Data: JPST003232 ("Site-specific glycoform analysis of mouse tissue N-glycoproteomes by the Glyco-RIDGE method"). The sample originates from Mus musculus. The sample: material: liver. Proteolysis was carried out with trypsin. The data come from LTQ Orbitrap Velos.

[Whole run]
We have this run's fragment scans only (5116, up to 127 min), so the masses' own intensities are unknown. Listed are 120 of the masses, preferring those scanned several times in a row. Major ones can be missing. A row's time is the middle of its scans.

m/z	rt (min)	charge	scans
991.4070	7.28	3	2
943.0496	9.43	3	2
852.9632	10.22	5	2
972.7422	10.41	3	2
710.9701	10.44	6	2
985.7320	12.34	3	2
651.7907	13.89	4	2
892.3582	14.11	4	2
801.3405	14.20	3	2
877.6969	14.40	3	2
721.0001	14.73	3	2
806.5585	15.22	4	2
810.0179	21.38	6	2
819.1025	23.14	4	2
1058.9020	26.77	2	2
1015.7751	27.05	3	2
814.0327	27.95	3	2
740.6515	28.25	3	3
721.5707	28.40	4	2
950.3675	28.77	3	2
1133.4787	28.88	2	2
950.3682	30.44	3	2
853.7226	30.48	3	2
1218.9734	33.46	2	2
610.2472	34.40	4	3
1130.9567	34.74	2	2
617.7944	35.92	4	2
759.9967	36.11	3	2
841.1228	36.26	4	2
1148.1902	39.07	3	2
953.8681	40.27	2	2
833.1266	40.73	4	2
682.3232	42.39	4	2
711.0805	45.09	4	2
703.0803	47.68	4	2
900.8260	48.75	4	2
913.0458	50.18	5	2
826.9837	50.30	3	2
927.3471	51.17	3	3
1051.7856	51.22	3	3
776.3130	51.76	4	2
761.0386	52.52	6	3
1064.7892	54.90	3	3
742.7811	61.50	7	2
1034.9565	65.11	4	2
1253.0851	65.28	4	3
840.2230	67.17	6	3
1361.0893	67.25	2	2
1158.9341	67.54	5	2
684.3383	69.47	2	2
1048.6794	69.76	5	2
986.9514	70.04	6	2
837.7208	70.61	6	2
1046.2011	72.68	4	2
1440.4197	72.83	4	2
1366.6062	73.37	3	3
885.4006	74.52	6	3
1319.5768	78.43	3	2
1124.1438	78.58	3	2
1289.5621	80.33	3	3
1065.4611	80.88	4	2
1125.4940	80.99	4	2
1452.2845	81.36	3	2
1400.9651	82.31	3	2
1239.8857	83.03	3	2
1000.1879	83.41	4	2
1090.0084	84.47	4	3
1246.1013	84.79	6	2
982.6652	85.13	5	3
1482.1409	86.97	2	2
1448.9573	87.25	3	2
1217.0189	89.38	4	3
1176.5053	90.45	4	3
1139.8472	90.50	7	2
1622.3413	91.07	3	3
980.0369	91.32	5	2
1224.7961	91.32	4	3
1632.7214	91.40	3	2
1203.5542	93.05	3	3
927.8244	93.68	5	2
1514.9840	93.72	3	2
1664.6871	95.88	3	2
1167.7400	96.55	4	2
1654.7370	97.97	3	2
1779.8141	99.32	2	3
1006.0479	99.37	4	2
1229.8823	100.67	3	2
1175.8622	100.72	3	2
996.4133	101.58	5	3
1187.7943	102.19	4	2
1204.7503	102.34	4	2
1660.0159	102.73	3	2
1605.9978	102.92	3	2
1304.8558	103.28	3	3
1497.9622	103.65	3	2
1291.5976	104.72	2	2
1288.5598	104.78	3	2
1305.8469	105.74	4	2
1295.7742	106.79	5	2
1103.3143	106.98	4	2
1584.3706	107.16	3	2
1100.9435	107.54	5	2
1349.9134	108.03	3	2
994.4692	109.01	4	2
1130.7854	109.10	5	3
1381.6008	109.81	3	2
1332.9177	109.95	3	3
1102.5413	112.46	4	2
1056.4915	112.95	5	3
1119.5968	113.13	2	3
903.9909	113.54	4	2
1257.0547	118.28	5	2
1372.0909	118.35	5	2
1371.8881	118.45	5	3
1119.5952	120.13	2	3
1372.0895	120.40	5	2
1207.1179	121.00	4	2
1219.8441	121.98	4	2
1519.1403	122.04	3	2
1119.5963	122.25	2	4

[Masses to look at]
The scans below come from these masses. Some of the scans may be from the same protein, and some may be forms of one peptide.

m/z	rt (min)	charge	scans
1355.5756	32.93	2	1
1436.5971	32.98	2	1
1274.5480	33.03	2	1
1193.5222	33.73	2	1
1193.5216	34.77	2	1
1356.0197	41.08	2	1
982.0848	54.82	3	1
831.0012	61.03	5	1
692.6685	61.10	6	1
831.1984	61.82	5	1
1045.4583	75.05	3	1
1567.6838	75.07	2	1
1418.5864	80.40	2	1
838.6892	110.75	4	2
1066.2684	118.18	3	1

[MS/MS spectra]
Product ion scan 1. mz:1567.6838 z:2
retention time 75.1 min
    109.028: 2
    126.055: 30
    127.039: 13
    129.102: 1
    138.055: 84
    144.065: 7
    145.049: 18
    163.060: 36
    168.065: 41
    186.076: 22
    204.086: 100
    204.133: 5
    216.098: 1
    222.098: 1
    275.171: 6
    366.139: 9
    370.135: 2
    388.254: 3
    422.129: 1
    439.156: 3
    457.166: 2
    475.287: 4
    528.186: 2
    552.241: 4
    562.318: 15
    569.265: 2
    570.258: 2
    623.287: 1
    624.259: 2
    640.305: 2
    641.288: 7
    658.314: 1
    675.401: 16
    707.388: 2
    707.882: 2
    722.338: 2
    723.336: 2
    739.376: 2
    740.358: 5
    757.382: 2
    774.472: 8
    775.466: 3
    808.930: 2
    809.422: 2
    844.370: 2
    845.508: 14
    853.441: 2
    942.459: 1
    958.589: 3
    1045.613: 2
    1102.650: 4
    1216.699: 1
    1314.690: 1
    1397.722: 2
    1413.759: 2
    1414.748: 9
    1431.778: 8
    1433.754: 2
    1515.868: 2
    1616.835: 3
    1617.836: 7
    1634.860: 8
Peptide: QSN(HexNAc2Hex8)GSIAVISSLAGK
Certainty: 90%
From: 11-beta-hydroxysteroid dehydrogenase 1 (Hsd11b1, P50172)
Annotated peaks:
129.102 → y1-18
138.055 → ox HexNAc fragment
144.065 → ox HexNAc fragment
168.065 → ox HexNAc-2H2O
186.076 → ox HexNAc-H2O
204.086 → ox HexNAc
204.133 → y2
216.098 → b2
275.171 → y3
366.139 → ox HexHexNAc
370.135 → b4-17
388.254 → y4
457.166 → b5-17
475.287 → y5
528.186 → ox Hex2HexNAc
562.318 → y6
569.265 → b6-18
640.305 → b7-18
641.288 → b7-17
658.314 → b7
675.401 → y7
739.376 → b8-18
740.358 → b8-17
757.382 → b8
774.472 → y8
845.508 → y9
853.441 → b9-17
958.589 → y10
1102.650 → y12
1431.778 → Y0
1634.860 → Y1

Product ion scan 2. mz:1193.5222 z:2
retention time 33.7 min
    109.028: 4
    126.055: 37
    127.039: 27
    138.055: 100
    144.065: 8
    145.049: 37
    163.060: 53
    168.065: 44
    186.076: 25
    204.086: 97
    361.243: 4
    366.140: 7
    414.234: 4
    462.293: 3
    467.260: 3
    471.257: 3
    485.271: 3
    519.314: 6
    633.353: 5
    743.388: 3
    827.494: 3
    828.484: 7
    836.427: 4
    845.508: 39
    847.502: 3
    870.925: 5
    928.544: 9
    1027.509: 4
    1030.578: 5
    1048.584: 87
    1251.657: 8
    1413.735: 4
Peptide: IVN(HexNAc2Hex7)GTLTK
Certainty: 90%
From: Vitamin K-dependent protein C (Proc, P33587)
Annotated peaks:
138.055 → ox HexNAc fragment
144.065 → ox HexNAc fragment
168.065 → ox HexNAc-2H2O
186.076 → ox HexNAc-H2O
204.086 → ox HexNAc
361.243 → y3
366.140 → ox HexHexNAc
462.293 → y4
467.260 → b5-18
485.271 → b5
519.314 → y5
633.353 → y6
845.508 → Y0
1048.584 → Y1
1251.657 → Y2
1413.735 → Y3

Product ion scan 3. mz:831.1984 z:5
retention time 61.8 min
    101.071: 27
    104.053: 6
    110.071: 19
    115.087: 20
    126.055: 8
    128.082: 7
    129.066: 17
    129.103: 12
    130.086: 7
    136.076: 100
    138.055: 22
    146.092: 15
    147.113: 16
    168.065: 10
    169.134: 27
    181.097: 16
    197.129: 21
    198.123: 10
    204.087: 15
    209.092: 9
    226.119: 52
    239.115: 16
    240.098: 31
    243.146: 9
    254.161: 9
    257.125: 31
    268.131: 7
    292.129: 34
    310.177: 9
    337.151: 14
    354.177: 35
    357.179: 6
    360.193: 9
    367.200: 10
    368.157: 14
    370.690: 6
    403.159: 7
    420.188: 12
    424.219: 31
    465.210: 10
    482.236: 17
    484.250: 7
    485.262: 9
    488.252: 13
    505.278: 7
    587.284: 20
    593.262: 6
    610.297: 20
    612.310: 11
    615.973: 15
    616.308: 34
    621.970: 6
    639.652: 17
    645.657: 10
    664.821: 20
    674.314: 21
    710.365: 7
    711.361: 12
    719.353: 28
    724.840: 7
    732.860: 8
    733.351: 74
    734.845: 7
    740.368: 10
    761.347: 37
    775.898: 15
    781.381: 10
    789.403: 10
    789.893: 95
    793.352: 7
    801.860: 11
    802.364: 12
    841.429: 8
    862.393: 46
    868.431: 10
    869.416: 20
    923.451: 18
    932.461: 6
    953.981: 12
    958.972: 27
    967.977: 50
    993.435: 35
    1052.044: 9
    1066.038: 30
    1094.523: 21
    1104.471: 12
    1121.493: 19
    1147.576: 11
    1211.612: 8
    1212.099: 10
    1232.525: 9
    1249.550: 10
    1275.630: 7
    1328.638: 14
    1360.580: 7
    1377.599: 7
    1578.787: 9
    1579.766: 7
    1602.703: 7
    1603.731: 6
Peptide: RPTEQQQ(deam)PQPHHIPTSAPVYQQPQQQQMTSSYGGYK
Certainty: 60%
Other candidates: RPTEQQQPQ(deam)PHHIPTSAPVYQQPQQQQMTSSYGGYK, probability 35%
The doubt is over which residue is modified.
From: LIM and SH3 domain protein 1 (Lasp1, Q61792)
Annotated peaks (top candidate):
101.071 → Q immonium
104.053 → M immonium
110.071 → H immonium
129.103 → y1-18
130.086 → y1-17
136.076 → Y immonium
147.113 → y1
169.134 → int. PV-28
197.129 → int. PV
198.123 → int. PQ-28
226.119 → int. PQ
254.161 → b2
257.125 → int. QQ
292.129 → int. YQ
310.177 → y2
354.177 → int. QQP
357.179 → int. PTSA
360.193 → int. PVY
367.200 → y3
370.690 → b6^2+
420.188 → int. YQQ
424.219 → y4
482.236 → int. QQPQ
484.250 → b4
485.262 → int. PHHI
488.252 → int. PVYQ
587.284 → y5
610.297 → int. PQQQQ
612.310 → b5
616.308 → int. PVYQQ
621.970 → b16^3+
645.657 → b17^3+
664.821 → b11^2+
674.314 → y6
724.840 → b12-17^2+
733.351 → b12^2+
740.368 → b6
761.347 → y7
781.381 → b13-17^2+
789.893 → b13^2+
793.352 → y14-17^2+
801.860 → y14^2+
802.364 → y14^2+ iso1
862.393 → y8
869.416 → b7
923.451 → b16-18^2+
932.461 → b16^2+
958.972 → b17-18^2+
967.977 → b17^2+
993.435 → y9
1066.038 → b19^2+
1094.523 → b9
1104.471 → y10-17
1121.493 → y10
1147.576 → b20^2+
1211.612 → b21^2+
1232.525 → y11-17
1249.550 → y11
1275.630 → b22^2+
1328.638 → b11
1360.580 → y12-17
1377.599 → y12
1578.787 → b13

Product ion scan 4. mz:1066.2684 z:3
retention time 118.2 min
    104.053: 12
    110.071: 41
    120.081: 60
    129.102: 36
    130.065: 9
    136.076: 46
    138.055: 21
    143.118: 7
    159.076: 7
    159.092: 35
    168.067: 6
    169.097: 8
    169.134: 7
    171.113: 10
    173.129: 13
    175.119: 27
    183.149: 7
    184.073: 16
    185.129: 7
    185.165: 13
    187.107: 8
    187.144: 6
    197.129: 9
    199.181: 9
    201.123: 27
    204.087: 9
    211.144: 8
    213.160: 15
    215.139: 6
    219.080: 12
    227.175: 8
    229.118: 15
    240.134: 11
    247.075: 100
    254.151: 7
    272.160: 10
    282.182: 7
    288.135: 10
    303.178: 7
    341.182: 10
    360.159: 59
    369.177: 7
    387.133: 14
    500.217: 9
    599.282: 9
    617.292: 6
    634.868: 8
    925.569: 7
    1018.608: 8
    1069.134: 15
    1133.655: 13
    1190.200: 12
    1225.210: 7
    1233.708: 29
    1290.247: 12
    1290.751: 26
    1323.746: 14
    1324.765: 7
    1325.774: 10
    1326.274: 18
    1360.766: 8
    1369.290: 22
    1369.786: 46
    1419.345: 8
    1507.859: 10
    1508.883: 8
Peptide: MDLVSALSLETWVLLAISLVLLYRYGTR with an M+1 precursor
Certainty: 90%
From: Cytochrome P450 3A11 (Cyp3a11, Q64459)
Annotated peaks:
104.053 → M immonium
136.076 → Y immonium
159.076 → int. SA
159.092 → W immonium
169.097 → int. VS-18
173.129 → int. LS-28
175.119 → y1
185.129 → int. AL
185.165 → int. LV-28
187.107 → int. VS
199.181 → int. LL-28
201.123 → int. LS
213.160 → int. LV
219.080 → a2
227.175 → int. LL
229.118 → int. DL
247.075 → b2
254.151 → int. SAL-18
272.160 → int. SAL
288.135 → int. TW
360.159 → b3
599.282 → b6-18
617.292 → b6
925.569 → y16^2+
1018.608 → y17^2+
1069.134 → y18^2+
1133.655 → y19^2+
1190.200 → y20^2+
1233.708 → y21^2+
1290.247 → y22^2+
1290.751 → y22^2+ iso1
1323.746 → y11-17
1325.774 → y23^2+
1326.274 → y23^2+ iso1
1360.766 → y24-17^2+
1369.290 → y24^2+
1369.786 → y24^2+ iso1
1507.859 → y13-17

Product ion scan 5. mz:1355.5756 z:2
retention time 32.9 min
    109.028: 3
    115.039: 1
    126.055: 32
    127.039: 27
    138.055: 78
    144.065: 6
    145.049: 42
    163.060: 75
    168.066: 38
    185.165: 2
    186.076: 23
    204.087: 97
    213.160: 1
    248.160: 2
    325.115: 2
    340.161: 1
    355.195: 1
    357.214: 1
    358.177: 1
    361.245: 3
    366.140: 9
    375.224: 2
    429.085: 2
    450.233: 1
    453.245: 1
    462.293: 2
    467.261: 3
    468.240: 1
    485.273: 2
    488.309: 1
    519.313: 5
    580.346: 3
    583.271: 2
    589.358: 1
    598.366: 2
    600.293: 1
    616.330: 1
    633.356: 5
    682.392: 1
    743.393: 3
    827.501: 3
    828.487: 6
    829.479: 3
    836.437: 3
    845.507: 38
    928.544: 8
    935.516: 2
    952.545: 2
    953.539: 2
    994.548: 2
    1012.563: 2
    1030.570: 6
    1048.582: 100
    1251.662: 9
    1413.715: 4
Peptide: IVN(HexNAc2Hex9)GTLTK
Certainty: 90%
From: Vitamin K-dependent protein C (Proc, P33587)
Annotated peaks:
138.055 → ox HexNAc fragment
144.065 → ox HexNAc fragment
168.066 → ox HexNAc-2H2O
185.165 → a2
186.076 → ox HexNAc-H2O
204.087 → ox HexNAc
213.160 → b2
248.160 → y2
361.245 → y3
366.140 → ox HexHexNAc
462.293 → y4
467.261 → b5-18
468.240 → b5-17
485.273 → b5
519.313 → y5
580.346 → b6-18
616.330 → y6-17
633.356 → y6
845.507 → Y0
1048.582 → Y1
1251.662 → Y2
1413.715 → Y3

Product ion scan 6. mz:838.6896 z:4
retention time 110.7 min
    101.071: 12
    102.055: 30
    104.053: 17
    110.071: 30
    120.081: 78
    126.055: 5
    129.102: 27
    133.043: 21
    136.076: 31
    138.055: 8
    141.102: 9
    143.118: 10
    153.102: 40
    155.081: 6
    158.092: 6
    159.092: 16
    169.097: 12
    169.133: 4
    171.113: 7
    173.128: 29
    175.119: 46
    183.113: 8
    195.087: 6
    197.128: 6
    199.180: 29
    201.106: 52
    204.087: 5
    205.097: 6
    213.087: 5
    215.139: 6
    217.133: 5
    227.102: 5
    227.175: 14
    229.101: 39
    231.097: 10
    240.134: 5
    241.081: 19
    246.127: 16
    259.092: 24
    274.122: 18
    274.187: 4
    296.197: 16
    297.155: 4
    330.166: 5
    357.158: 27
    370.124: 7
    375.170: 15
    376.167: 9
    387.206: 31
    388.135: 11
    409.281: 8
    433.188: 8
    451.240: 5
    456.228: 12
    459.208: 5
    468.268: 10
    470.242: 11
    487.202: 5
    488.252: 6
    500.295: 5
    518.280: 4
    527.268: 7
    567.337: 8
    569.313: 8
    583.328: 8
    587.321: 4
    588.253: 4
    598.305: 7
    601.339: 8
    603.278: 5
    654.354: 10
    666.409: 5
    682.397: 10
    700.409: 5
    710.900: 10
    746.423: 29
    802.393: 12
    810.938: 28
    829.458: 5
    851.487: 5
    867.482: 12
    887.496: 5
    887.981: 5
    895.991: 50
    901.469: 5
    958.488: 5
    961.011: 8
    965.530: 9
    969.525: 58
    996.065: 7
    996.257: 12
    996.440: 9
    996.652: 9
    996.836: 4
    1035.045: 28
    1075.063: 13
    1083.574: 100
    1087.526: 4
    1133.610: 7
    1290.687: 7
Peptide: LIC(cam)LTVEEEVPMFGLEAIWRNGQVVGHVR
Certainty: 99%
From: Sarcosine dehydrogenase, mitochondrial (Sardh, Q99LB7)
Annotated peaks:
101.071 → Q immonium
102.055 → E immonium
104.053 → M immonium
110.071 → H immonium
120.081 → F immonium
133.043 → C(cam) immonium
143.118 → int. GL-28
158.092 → y1-17
159.092 → W immonium
169.133 → int. VP-28
171.113 → int. GL
175.119 → y1
195.087 → int. GH
197.128 → int. VP
199.180 → a2
201.106 → int. PM-28
205.097 → int. FG
215.139 → int. LT
227.175 → b2
229.101 → int. PM
231.097 → int. EE-28
241.081 → int. EE-18
246.127 → int. IC(cam)-28
259.092 → int. EE
274.122 → int. IC(cam)
274.187 → y2
330.166 → int. TVE
357.158 → int. C(cam)LT-18
370.124 → int. EEE-18
375.170 → int. C(cam)LT
376.167 → int. PMF
387.206 → b3
388.135 → int. EEE
433.188 → int. PMFG
451.240 → y4-17
456.228 → int. RNGQ
459.208 → int. TVEE
468.268 → y4
487.202 → int. VEEE
488.252 → int. IC(cam)LT
500.295 → b4
567.337 → y5
583.328 → b5-18
601.339 → b5
654.354 → y11^2+
666.409 → y6
682.397 → b6-18
700.409 → b6
710.900 → y12^2+
746.423 → y13^2+
810.938 → y14^2+
829.458 → b7
851.487 → y8
867.482 → y15^2+
895.991 → y16^2+
958.488 → b8
961.011 → y17-17^2+
965.530 → y9
969.525 → y17^2+
1035.045 → y18^2+
1075.063 → y19-17^2+
1083.574 → y19^2+
1087.526 → b9
1290.687 → y11-17

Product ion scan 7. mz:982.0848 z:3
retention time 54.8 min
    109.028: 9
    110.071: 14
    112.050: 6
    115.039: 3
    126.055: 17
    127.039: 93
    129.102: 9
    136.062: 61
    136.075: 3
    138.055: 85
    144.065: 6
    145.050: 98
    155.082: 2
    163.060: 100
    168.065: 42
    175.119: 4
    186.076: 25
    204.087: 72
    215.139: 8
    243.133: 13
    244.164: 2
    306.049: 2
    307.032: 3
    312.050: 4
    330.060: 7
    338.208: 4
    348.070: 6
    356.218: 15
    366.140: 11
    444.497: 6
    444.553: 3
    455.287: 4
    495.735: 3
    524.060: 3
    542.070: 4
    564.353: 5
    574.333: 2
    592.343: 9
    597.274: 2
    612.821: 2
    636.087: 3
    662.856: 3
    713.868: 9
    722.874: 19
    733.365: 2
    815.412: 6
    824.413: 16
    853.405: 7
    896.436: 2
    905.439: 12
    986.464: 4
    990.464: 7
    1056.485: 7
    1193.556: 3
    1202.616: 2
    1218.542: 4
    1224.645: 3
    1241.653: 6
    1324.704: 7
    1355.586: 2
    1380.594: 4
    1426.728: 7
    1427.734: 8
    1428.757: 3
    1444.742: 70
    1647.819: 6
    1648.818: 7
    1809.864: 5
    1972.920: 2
Peptide: EILVHPN(HexNAc2Hex8)YTR
Certainty: 90%
From: Vitamin K-dependent protein C (Proc, P33587)
Annotated peaks:
110.071 → H immonium
136.075 → Y immonium
138.055 → ox HexNAc fragment
144.065 → ox HexNAc fragment
168.065 → ox HexNAc-2H2O
175.119 → y1
186.076 → ox HexNAc-H2O
204.087 → ox HexNAc
215.139 → a2
243.133 → b2
338.208 → b3-18
356.218 → b3
366.140 → ox HexHexNAc
455.287 → b4
564.353 → a5
574.333 → b5-18
592.343 → b5
722.874 → Y1^2+
824.413 → Y2^2+
905.439 → Y3^2+
986.464 → Y4^2+
1241.653 → Y0
1444.742 → Y1
1647.819 → Y2
1648.818 → Y2 iso1
1809.864 → Y3

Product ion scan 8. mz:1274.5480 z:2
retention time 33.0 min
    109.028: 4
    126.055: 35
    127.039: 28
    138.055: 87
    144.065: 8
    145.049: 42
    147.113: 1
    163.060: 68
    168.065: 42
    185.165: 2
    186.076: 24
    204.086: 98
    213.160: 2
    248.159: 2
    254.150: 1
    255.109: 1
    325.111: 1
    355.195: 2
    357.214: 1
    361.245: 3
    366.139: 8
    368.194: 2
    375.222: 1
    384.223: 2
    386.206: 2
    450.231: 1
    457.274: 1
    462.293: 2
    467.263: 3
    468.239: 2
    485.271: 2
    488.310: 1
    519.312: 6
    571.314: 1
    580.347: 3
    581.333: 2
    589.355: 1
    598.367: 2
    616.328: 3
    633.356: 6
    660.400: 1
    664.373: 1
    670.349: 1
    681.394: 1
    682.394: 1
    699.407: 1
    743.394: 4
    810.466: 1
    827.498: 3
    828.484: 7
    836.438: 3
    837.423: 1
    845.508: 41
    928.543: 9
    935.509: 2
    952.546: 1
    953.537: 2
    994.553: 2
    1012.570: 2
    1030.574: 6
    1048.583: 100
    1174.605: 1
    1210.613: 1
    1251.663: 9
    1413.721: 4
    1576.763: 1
Peptide: IVN(HexNAc2Hex8)GTLTK
Certainty: 90%
From: Vitamin K-dependent protein C (Proc, P33587)
Annotated peaks:
138.055 → ox HexNAc fragment
144.065 → ox HexNAc fragment
147.113 → y1
168.065 → ox HexNAc-2H2O
185.165 → a2
186.076 → ox HexNAc-H2O
204.086 → ox HexNAc
213.160 → b2
248.159 → y2
361.245 → y3
366.139 → ox HexHexNAc
384.223 → b4
386.206 → int. NGTL
457.274 → a5
462.293 → y4
467.263 → b5-18
485.271 → b5
519.312 → y5
580.347 → b6-18
581.333 → b6-17
616.328 → y6-17
633.356 → y6
681.394 → b7-18
699.407 → b7
845.508 → Y0
1048.583 → Y1
1251.663 → Y2
1413.721 → Y3

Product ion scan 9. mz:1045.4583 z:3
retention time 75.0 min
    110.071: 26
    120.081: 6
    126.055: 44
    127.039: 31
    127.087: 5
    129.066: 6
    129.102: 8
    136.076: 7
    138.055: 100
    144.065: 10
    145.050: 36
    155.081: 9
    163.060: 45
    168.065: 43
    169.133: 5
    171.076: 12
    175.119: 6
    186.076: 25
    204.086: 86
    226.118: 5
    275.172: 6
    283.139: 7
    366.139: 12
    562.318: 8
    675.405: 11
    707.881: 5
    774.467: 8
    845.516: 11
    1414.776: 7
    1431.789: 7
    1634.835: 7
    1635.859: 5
Peptide: QSN(HexNAc2Hex8)GSIAVISSLAGK
Certainty: 90%
From: 11-beta-hydroxysteroid dehydrogenase 1 (Hsd11b1, P50172)
Annotated peaks:
129.066 → int. AG
129.102 → y1-18
138.055 → ox HexNAc fragment
144.065 → ox HexNAc fragment
168.065 → ox HexNAc-2H2O
186.076 → ox HexNAc-H2O
204.086 → ox HexNAc
275.172 → y3
366.139 → ox HexHexNAc
562.318 → y6
675.405 → y7
774.467 → y8
845.516 → y9
1431.789 → Y0
1634.835 → Y1

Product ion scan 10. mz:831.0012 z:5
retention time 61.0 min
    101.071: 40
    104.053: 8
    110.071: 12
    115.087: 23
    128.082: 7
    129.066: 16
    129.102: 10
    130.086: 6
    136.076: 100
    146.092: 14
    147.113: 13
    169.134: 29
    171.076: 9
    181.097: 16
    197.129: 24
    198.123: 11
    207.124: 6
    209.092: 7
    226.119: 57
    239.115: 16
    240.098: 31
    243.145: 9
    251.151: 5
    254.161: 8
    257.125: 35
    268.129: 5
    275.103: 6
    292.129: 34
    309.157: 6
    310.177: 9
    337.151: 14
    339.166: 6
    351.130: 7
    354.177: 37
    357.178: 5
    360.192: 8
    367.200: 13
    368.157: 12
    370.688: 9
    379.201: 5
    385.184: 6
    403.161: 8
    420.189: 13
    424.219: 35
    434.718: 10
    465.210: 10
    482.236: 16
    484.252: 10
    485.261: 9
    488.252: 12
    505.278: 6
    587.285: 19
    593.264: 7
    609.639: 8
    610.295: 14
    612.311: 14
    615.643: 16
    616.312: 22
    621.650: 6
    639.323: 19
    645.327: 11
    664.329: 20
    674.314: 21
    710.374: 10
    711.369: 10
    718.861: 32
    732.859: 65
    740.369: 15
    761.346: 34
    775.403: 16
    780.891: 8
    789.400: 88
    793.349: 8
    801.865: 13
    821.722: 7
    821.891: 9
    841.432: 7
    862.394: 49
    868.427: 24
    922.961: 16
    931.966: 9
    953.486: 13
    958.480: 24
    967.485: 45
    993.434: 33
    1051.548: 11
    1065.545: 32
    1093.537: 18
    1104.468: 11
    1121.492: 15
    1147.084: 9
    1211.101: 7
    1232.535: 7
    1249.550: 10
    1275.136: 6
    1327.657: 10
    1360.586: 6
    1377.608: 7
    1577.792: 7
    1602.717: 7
Peptide: RPTEQQQPQPHHIPTSAPVYQQPQQQQMTSSYGGYK
Certainty: 99%
From: LIM and SH3 domain protein 1 (Lasp1, Q61792)
Annotated peaks:
101.071 → Q immonium
104.053 → M immonium
110.071 → H immonium
129.102 → y1-18
130.086 → y1-17
136.076 → Y immonium
147.113 → y1
169.134 → int. PV-28
197.129 → int. PV
198.123 → int. QP-28
226.119 → int. QP
251.151 → int. HI
254.161 → b2
257.125 → int. QQ
292.129 → int. YQ
310.177 → y2
354.177 → int. QQP
357.178 → int. PTSA
360.192 → int. PVY
367.200 → y3
370.688 → b6^2+
385.184 → int. QQQ
420.189 → int. YQQ
424.219 → y4
434.718 → b7^2+
482.236 → int. QQQP
484.252 → b4
485.261 → int. PHHI
488.252 → int. PVYQ
587.285 → y5
610.295 → int. PQQQQ
612.311 → b5
616.312 → int. PVYQQ
621.650 → b16^3+
645.327 → b17^3+
664.329 → b11^2+
674.314 → y6
710.374 → int. PQPHHI
732.859 → b12^2+
740.369 → b6
761.346 → y7
780.891 → b13-17^2+
789.400 → b13^2+
793.349 → y14-17^2+
801.865 → y14^2+
862.394 → y8
868.427 → b7
922.961 → b16-18^2+
931.966 → b16^2+
958.480 → b17-18^2+
967.485 → b17^2+
993.434 → y9
1065.545 → b19^2+
1093.537 → b9
1104.468 → y10-17
1121.492 → y10
1147.084 → b20^2+
1211.101 → b21^2+
1232.535 → y11-17
1249.550 → y11
1275.136 → b22^2+
1327.657 → b11
1360.586 → y12-17
1377.608 → y12
1577.792 → b13
1602.717 → y14

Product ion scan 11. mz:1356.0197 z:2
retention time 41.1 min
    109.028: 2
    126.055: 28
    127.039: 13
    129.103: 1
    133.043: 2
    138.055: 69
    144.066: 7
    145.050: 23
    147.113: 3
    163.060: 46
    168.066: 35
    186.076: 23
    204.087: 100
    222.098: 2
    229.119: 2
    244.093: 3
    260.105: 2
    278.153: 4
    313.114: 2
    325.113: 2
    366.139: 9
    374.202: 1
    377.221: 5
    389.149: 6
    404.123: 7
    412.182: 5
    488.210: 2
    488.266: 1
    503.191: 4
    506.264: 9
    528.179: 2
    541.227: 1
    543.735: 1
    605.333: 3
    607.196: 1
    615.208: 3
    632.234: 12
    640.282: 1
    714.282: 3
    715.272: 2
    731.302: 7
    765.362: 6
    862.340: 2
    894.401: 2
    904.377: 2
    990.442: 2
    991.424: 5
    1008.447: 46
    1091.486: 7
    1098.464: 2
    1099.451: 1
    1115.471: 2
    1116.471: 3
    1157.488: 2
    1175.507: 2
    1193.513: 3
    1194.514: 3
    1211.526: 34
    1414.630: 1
Peptide: N(HexNAc2Hex8)EC(cam)VEVMK
Certainty: 90%
From: Vitamin K-dependent protein C (Proc, P33587)
Annotated peaks:
129.103 → y1-18
133.043 → C(cam) immonium
138.055 → ox HexNAc fragment
144.066 → ox HexNAc fragment
147.113 → y1
168.066 → ox HexNAc-2H2O
186.076 → ox HexNAc-H2O
204.087 → ox HexNAc
229.119 → int. VE
244.093 → b2
260.105 → int. C(cam)V
278.153 → y2
366.139 → ox HexHexNAc
377.221 → y3
389.149 → int. EC(cam)V
404.123 → b3
503.191 → b4
506.264 → y4
605.333 → y5
615.208 → b5-17
632.234 → b5
714.282 → b6-17
731.302 → b6
765.362 → y6
862.340 → b7
894.401 → y7
1008.447 → Y0
1211.526 → Y1

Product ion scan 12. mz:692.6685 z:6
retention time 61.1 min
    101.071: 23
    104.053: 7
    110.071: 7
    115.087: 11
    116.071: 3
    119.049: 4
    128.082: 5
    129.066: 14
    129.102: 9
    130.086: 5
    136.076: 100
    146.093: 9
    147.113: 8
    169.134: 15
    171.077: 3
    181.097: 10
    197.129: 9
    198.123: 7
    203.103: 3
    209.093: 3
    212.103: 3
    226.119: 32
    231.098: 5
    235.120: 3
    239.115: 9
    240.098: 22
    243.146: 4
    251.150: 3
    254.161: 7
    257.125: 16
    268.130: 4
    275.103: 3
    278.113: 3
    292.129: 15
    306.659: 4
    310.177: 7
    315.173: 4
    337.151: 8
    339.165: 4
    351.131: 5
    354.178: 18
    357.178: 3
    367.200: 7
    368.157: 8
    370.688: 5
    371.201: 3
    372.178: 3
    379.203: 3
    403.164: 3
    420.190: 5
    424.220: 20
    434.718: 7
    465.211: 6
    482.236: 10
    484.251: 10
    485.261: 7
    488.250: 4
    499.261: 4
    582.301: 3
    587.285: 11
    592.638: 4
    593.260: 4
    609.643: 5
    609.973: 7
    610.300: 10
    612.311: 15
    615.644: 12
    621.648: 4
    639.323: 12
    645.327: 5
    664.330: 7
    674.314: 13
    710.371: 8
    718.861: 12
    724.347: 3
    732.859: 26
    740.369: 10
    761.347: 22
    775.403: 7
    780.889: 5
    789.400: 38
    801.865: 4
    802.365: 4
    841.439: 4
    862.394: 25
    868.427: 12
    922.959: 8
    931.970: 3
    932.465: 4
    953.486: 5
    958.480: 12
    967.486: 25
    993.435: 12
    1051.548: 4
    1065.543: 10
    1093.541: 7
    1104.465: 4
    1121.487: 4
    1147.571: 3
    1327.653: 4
The same neutral mass as scan 10, at another charge and at about the same time. Shared peaks include scan 10's y4, y5, y6, y7, y8, y9, y10 and y14^2+.
Peptide: RPTEQQQPQPHHIPTSAPVYQQPQQQQMTSSYGGYK
Certainty: 99%
From: LIM and SH3 domain protein 1 (Lasp1, Q61792)
Annotated peaks:
101.071 → Q immonium
104.053 → M immonium
110.071 → H immonium
129.102 → y1-18
130.086 → y1-17
136.076 → Y immonium
147.113 → y1
169.134 → int. PV-28
197.129 → int. PV
198.123 → int. QP-28
203.103 → int. TE-28
226.119 → int. QP
231.098 → int. TE
235.120 → int. PH
251.150 → int. HI
254.161 → b2
257.125 → int. QQ
278.113 → int. YGG
292.129 → int. YQ
306.659 → b5^2+
310.177 → y2
354.178 → int. QQP
357.178 → int. PTSA
367.200 → y3
370.688 → b6^2+
372.178 → int. PHH
420.190 → int. YQQ
424.220 → y4
434.718 → b7^2+
482.236 → int. QQQP
484.251 → b4
485.261 → int. PHHI
488.250 → int. PVYQ
587.285 → y5
592.638 → b15^3+
612.311 → b5
621.648 → b16^3+
645.327 → b17^3+
664.330 → b11^2+
674.314 → y6
710.371 → int. PQPHHI
724.347 → b12-17^2+
732.859 → b12^2+
740.369 → b6
761.347 → y7
780.889 → b13-17^2+
789.400 → b13^2+
801.865 → y14^2+
802.365 → y14^2+ iso1
862.394 → y8
868.427 → b7
922.959 → b16-18^2+
931.970 → b16^2+
932.465 → b16^2+ iso1
958.480 → b17-18^2+
967.486 → b17^2+
993.435 → y9
1065.543 → b19^2+
1093.541 → b9
1104.465 → y10-17
1121.487 → y10
1327.653 → b11

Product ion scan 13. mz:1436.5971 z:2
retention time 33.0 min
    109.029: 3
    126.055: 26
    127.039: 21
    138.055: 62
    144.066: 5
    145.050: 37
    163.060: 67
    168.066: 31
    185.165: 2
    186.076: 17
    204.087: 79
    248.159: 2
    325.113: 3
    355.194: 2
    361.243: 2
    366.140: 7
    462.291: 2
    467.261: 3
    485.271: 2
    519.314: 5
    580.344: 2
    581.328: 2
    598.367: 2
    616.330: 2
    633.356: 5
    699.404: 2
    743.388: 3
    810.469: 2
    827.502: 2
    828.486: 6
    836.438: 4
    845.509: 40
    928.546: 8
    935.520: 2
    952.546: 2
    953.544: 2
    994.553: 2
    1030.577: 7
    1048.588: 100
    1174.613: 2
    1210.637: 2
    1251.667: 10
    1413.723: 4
Peptide: IVN(HexNAc2Hex10)GTLTK
Certainty: 90%
From: Vitamin K-dependent protein C (Proc, P33587)
Annotated peaks:
138.055 → ox HexNAc fragment
144.066 → ox HexNAc fragment
168.066 → ox HexNAc-2H2O
185.165 → a2
186.076 → ox HexNAc-H2O
204.087 → ox HexNAc
248.159 → y2
361.243 → y3
366.140 → ox HexHexNAc
462.291 → y4
467.261 → b5-18
485.271 → b5
519.314 → y5
580.344 → b6-18
581.328 → b6-17
616.330 → y6-17
633.356 → y6
699.404 → b7
845.509 → Y0
1048.588 → Y1
1251.667 → Y2
1413.723 → Y3

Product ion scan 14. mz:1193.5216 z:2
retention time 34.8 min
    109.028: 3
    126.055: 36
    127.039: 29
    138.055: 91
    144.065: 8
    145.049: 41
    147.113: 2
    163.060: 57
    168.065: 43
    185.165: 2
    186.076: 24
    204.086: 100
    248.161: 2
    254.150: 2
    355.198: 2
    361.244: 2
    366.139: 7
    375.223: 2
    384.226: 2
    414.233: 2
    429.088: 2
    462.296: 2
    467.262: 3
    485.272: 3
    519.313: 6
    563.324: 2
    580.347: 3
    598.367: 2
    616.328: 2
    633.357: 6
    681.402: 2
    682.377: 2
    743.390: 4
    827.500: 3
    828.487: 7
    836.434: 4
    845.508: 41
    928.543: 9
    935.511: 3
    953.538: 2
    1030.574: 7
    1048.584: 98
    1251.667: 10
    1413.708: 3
Peptide: IVN(HexNAc2Hex7)GTLTK
Certainty: 90%
From: Vitamin K-dependent protein C (Proc, P33587)
Annotated peaks:
138.055 → ox HexNAc fragment
144.065 → ox HexNAc fragment
147.113 → y1
168.065 → ox HexNAc-2H2O
185.165 → a2
186.076 → ox HexNAc-H2O
204.086 → ox HexNAc
248.161 → y2
361.244 → y3
366.139 → ox HexHexNAc
384.226 → b4
462.296 → y4
467.262 → b5-18
485.272 → b5
519.313 → y5
580.347 → b6-18
616.328 → y6-17
633.357 → y6
681.402 → b7-18
682.377 → b7-17
845.508 → Y0
1048.584 → Y1
1251.667 → Y2
1413.708 → Y3

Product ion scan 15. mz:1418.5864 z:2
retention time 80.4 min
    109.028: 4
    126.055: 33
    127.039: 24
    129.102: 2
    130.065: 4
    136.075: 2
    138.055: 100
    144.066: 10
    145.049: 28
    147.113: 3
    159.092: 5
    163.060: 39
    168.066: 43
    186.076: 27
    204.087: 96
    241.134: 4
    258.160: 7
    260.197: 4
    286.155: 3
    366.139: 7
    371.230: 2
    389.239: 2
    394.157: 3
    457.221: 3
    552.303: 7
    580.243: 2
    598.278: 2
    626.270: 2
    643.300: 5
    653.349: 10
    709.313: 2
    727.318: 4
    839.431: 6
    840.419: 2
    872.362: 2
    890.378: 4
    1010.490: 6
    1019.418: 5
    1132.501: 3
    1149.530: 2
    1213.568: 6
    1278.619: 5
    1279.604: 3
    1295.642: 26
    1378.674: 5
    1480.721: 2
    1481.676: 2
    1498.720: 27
Peptide: WVGN(HexNAc2Hex7)WTYELK
Certainty: 90%
From: UDP-glucuronosyltransferase (Ugt2b1, Q8R084)
Annotated peaks:
129.102 → y1-18
136.075 → Y immonium
138.055 → ox HexNAc fragment
144.066 → ox HexNAc fragment
147.113 → y1
159.092 → W immonium
168.066 → ox HexNAc-2H2O
186.076 → ox HexNAc-H2O
204.087 → ox HexNAc
258.160 → a2
260.197 → y2
286.155 → b2
366.139 → ox HexHexNAc
371.230 → y3-18
389.239 → y3
457.221 → b4
552.303 → y4
580.243 → int. WTYE
626.270 → b5-17
643.300 → b5
653.349 → y5
727.318 → b6-17
839.431 → y6
890.378 → b7-17
1010.490 → y8
1019.418 → b8-17
1132.501 → b9-17
1149.530 → b9
1295.642 → Y0
1498.720 → Y1

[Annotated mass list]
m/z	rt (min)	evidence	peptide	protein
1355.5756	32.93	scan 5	IVN(HexNAc2Hex9)GTLTK	Proc
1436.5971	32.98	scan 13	IVN(HexNAc2Hex10)GTLTK	Proc
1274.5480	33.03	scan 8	IVN(HexNAc2Hex8)GTLTK	Proc
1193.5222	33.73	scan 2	IVN(HexNAc2Hex7)GTLTK	Proc
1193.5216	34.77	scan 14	IVN(HexNAc2Hex7)GTLTK	Proc
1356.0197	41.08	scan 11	N(HexNAc2Hex8)EC(cam)VEVMK	Proc
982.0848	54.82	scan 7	EILVHPN(HexNAc2Hex8)YTR	Proc
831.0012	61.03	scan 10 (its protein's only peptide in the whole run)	RPTEQQQPQPHHIPTSAPVYQQPQQQQMTSSYGGYK	Lasp1 (rests on one peptide)
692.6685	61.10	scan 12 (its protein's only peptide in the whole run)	RPTEQQQPQPHHIPTSAPVYQQPQQQQMTSSYGGYK	Lasp1 (rests on one peptide)
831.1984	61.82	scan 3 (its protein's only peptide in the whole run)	RPTEQQQ(deam)PQPHHIPTSAPVYQQPQQQQMTSSYGGYK (site uncertain)	Lasp1 (rests on one peptide)
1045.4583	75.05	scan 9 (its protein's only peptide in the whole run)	QSN(HexNAc2Hex8)GSIAVISSLAGK	Hsd11b1 (rests on one peptide)
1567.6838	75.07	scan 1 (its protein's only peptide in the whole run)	QSN(HexNAc2Hex8)GSIAVISSLAGK	Hsd11b1 (rests on one peptide)
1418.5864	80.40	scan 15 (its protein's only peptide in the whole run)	WVGN(HexNAc2Hex7)WTYELK	Ugt2b1 (rests on one peptide)
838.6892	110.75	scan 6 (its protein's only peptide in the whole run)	LIC(cam)LTVEEEVPMFGLEAIWRNGQVVGHVR	Sardh (rests on one peptide)
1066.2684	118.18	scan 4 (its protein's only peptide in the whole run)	MDLVSALSLETWVLLAISLVLLYRYGTR with an M+1 precursor	Cyp3a11 (rests on one peptide)

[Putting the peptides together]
- Scans 2, 5, 7, 8, 11, 13 and 14: 3 peptides of Vitamin K-dependent protein C (Proc, P33587). These scans cover residues 212-219, 284-293 and 370-377 of its 460 residues.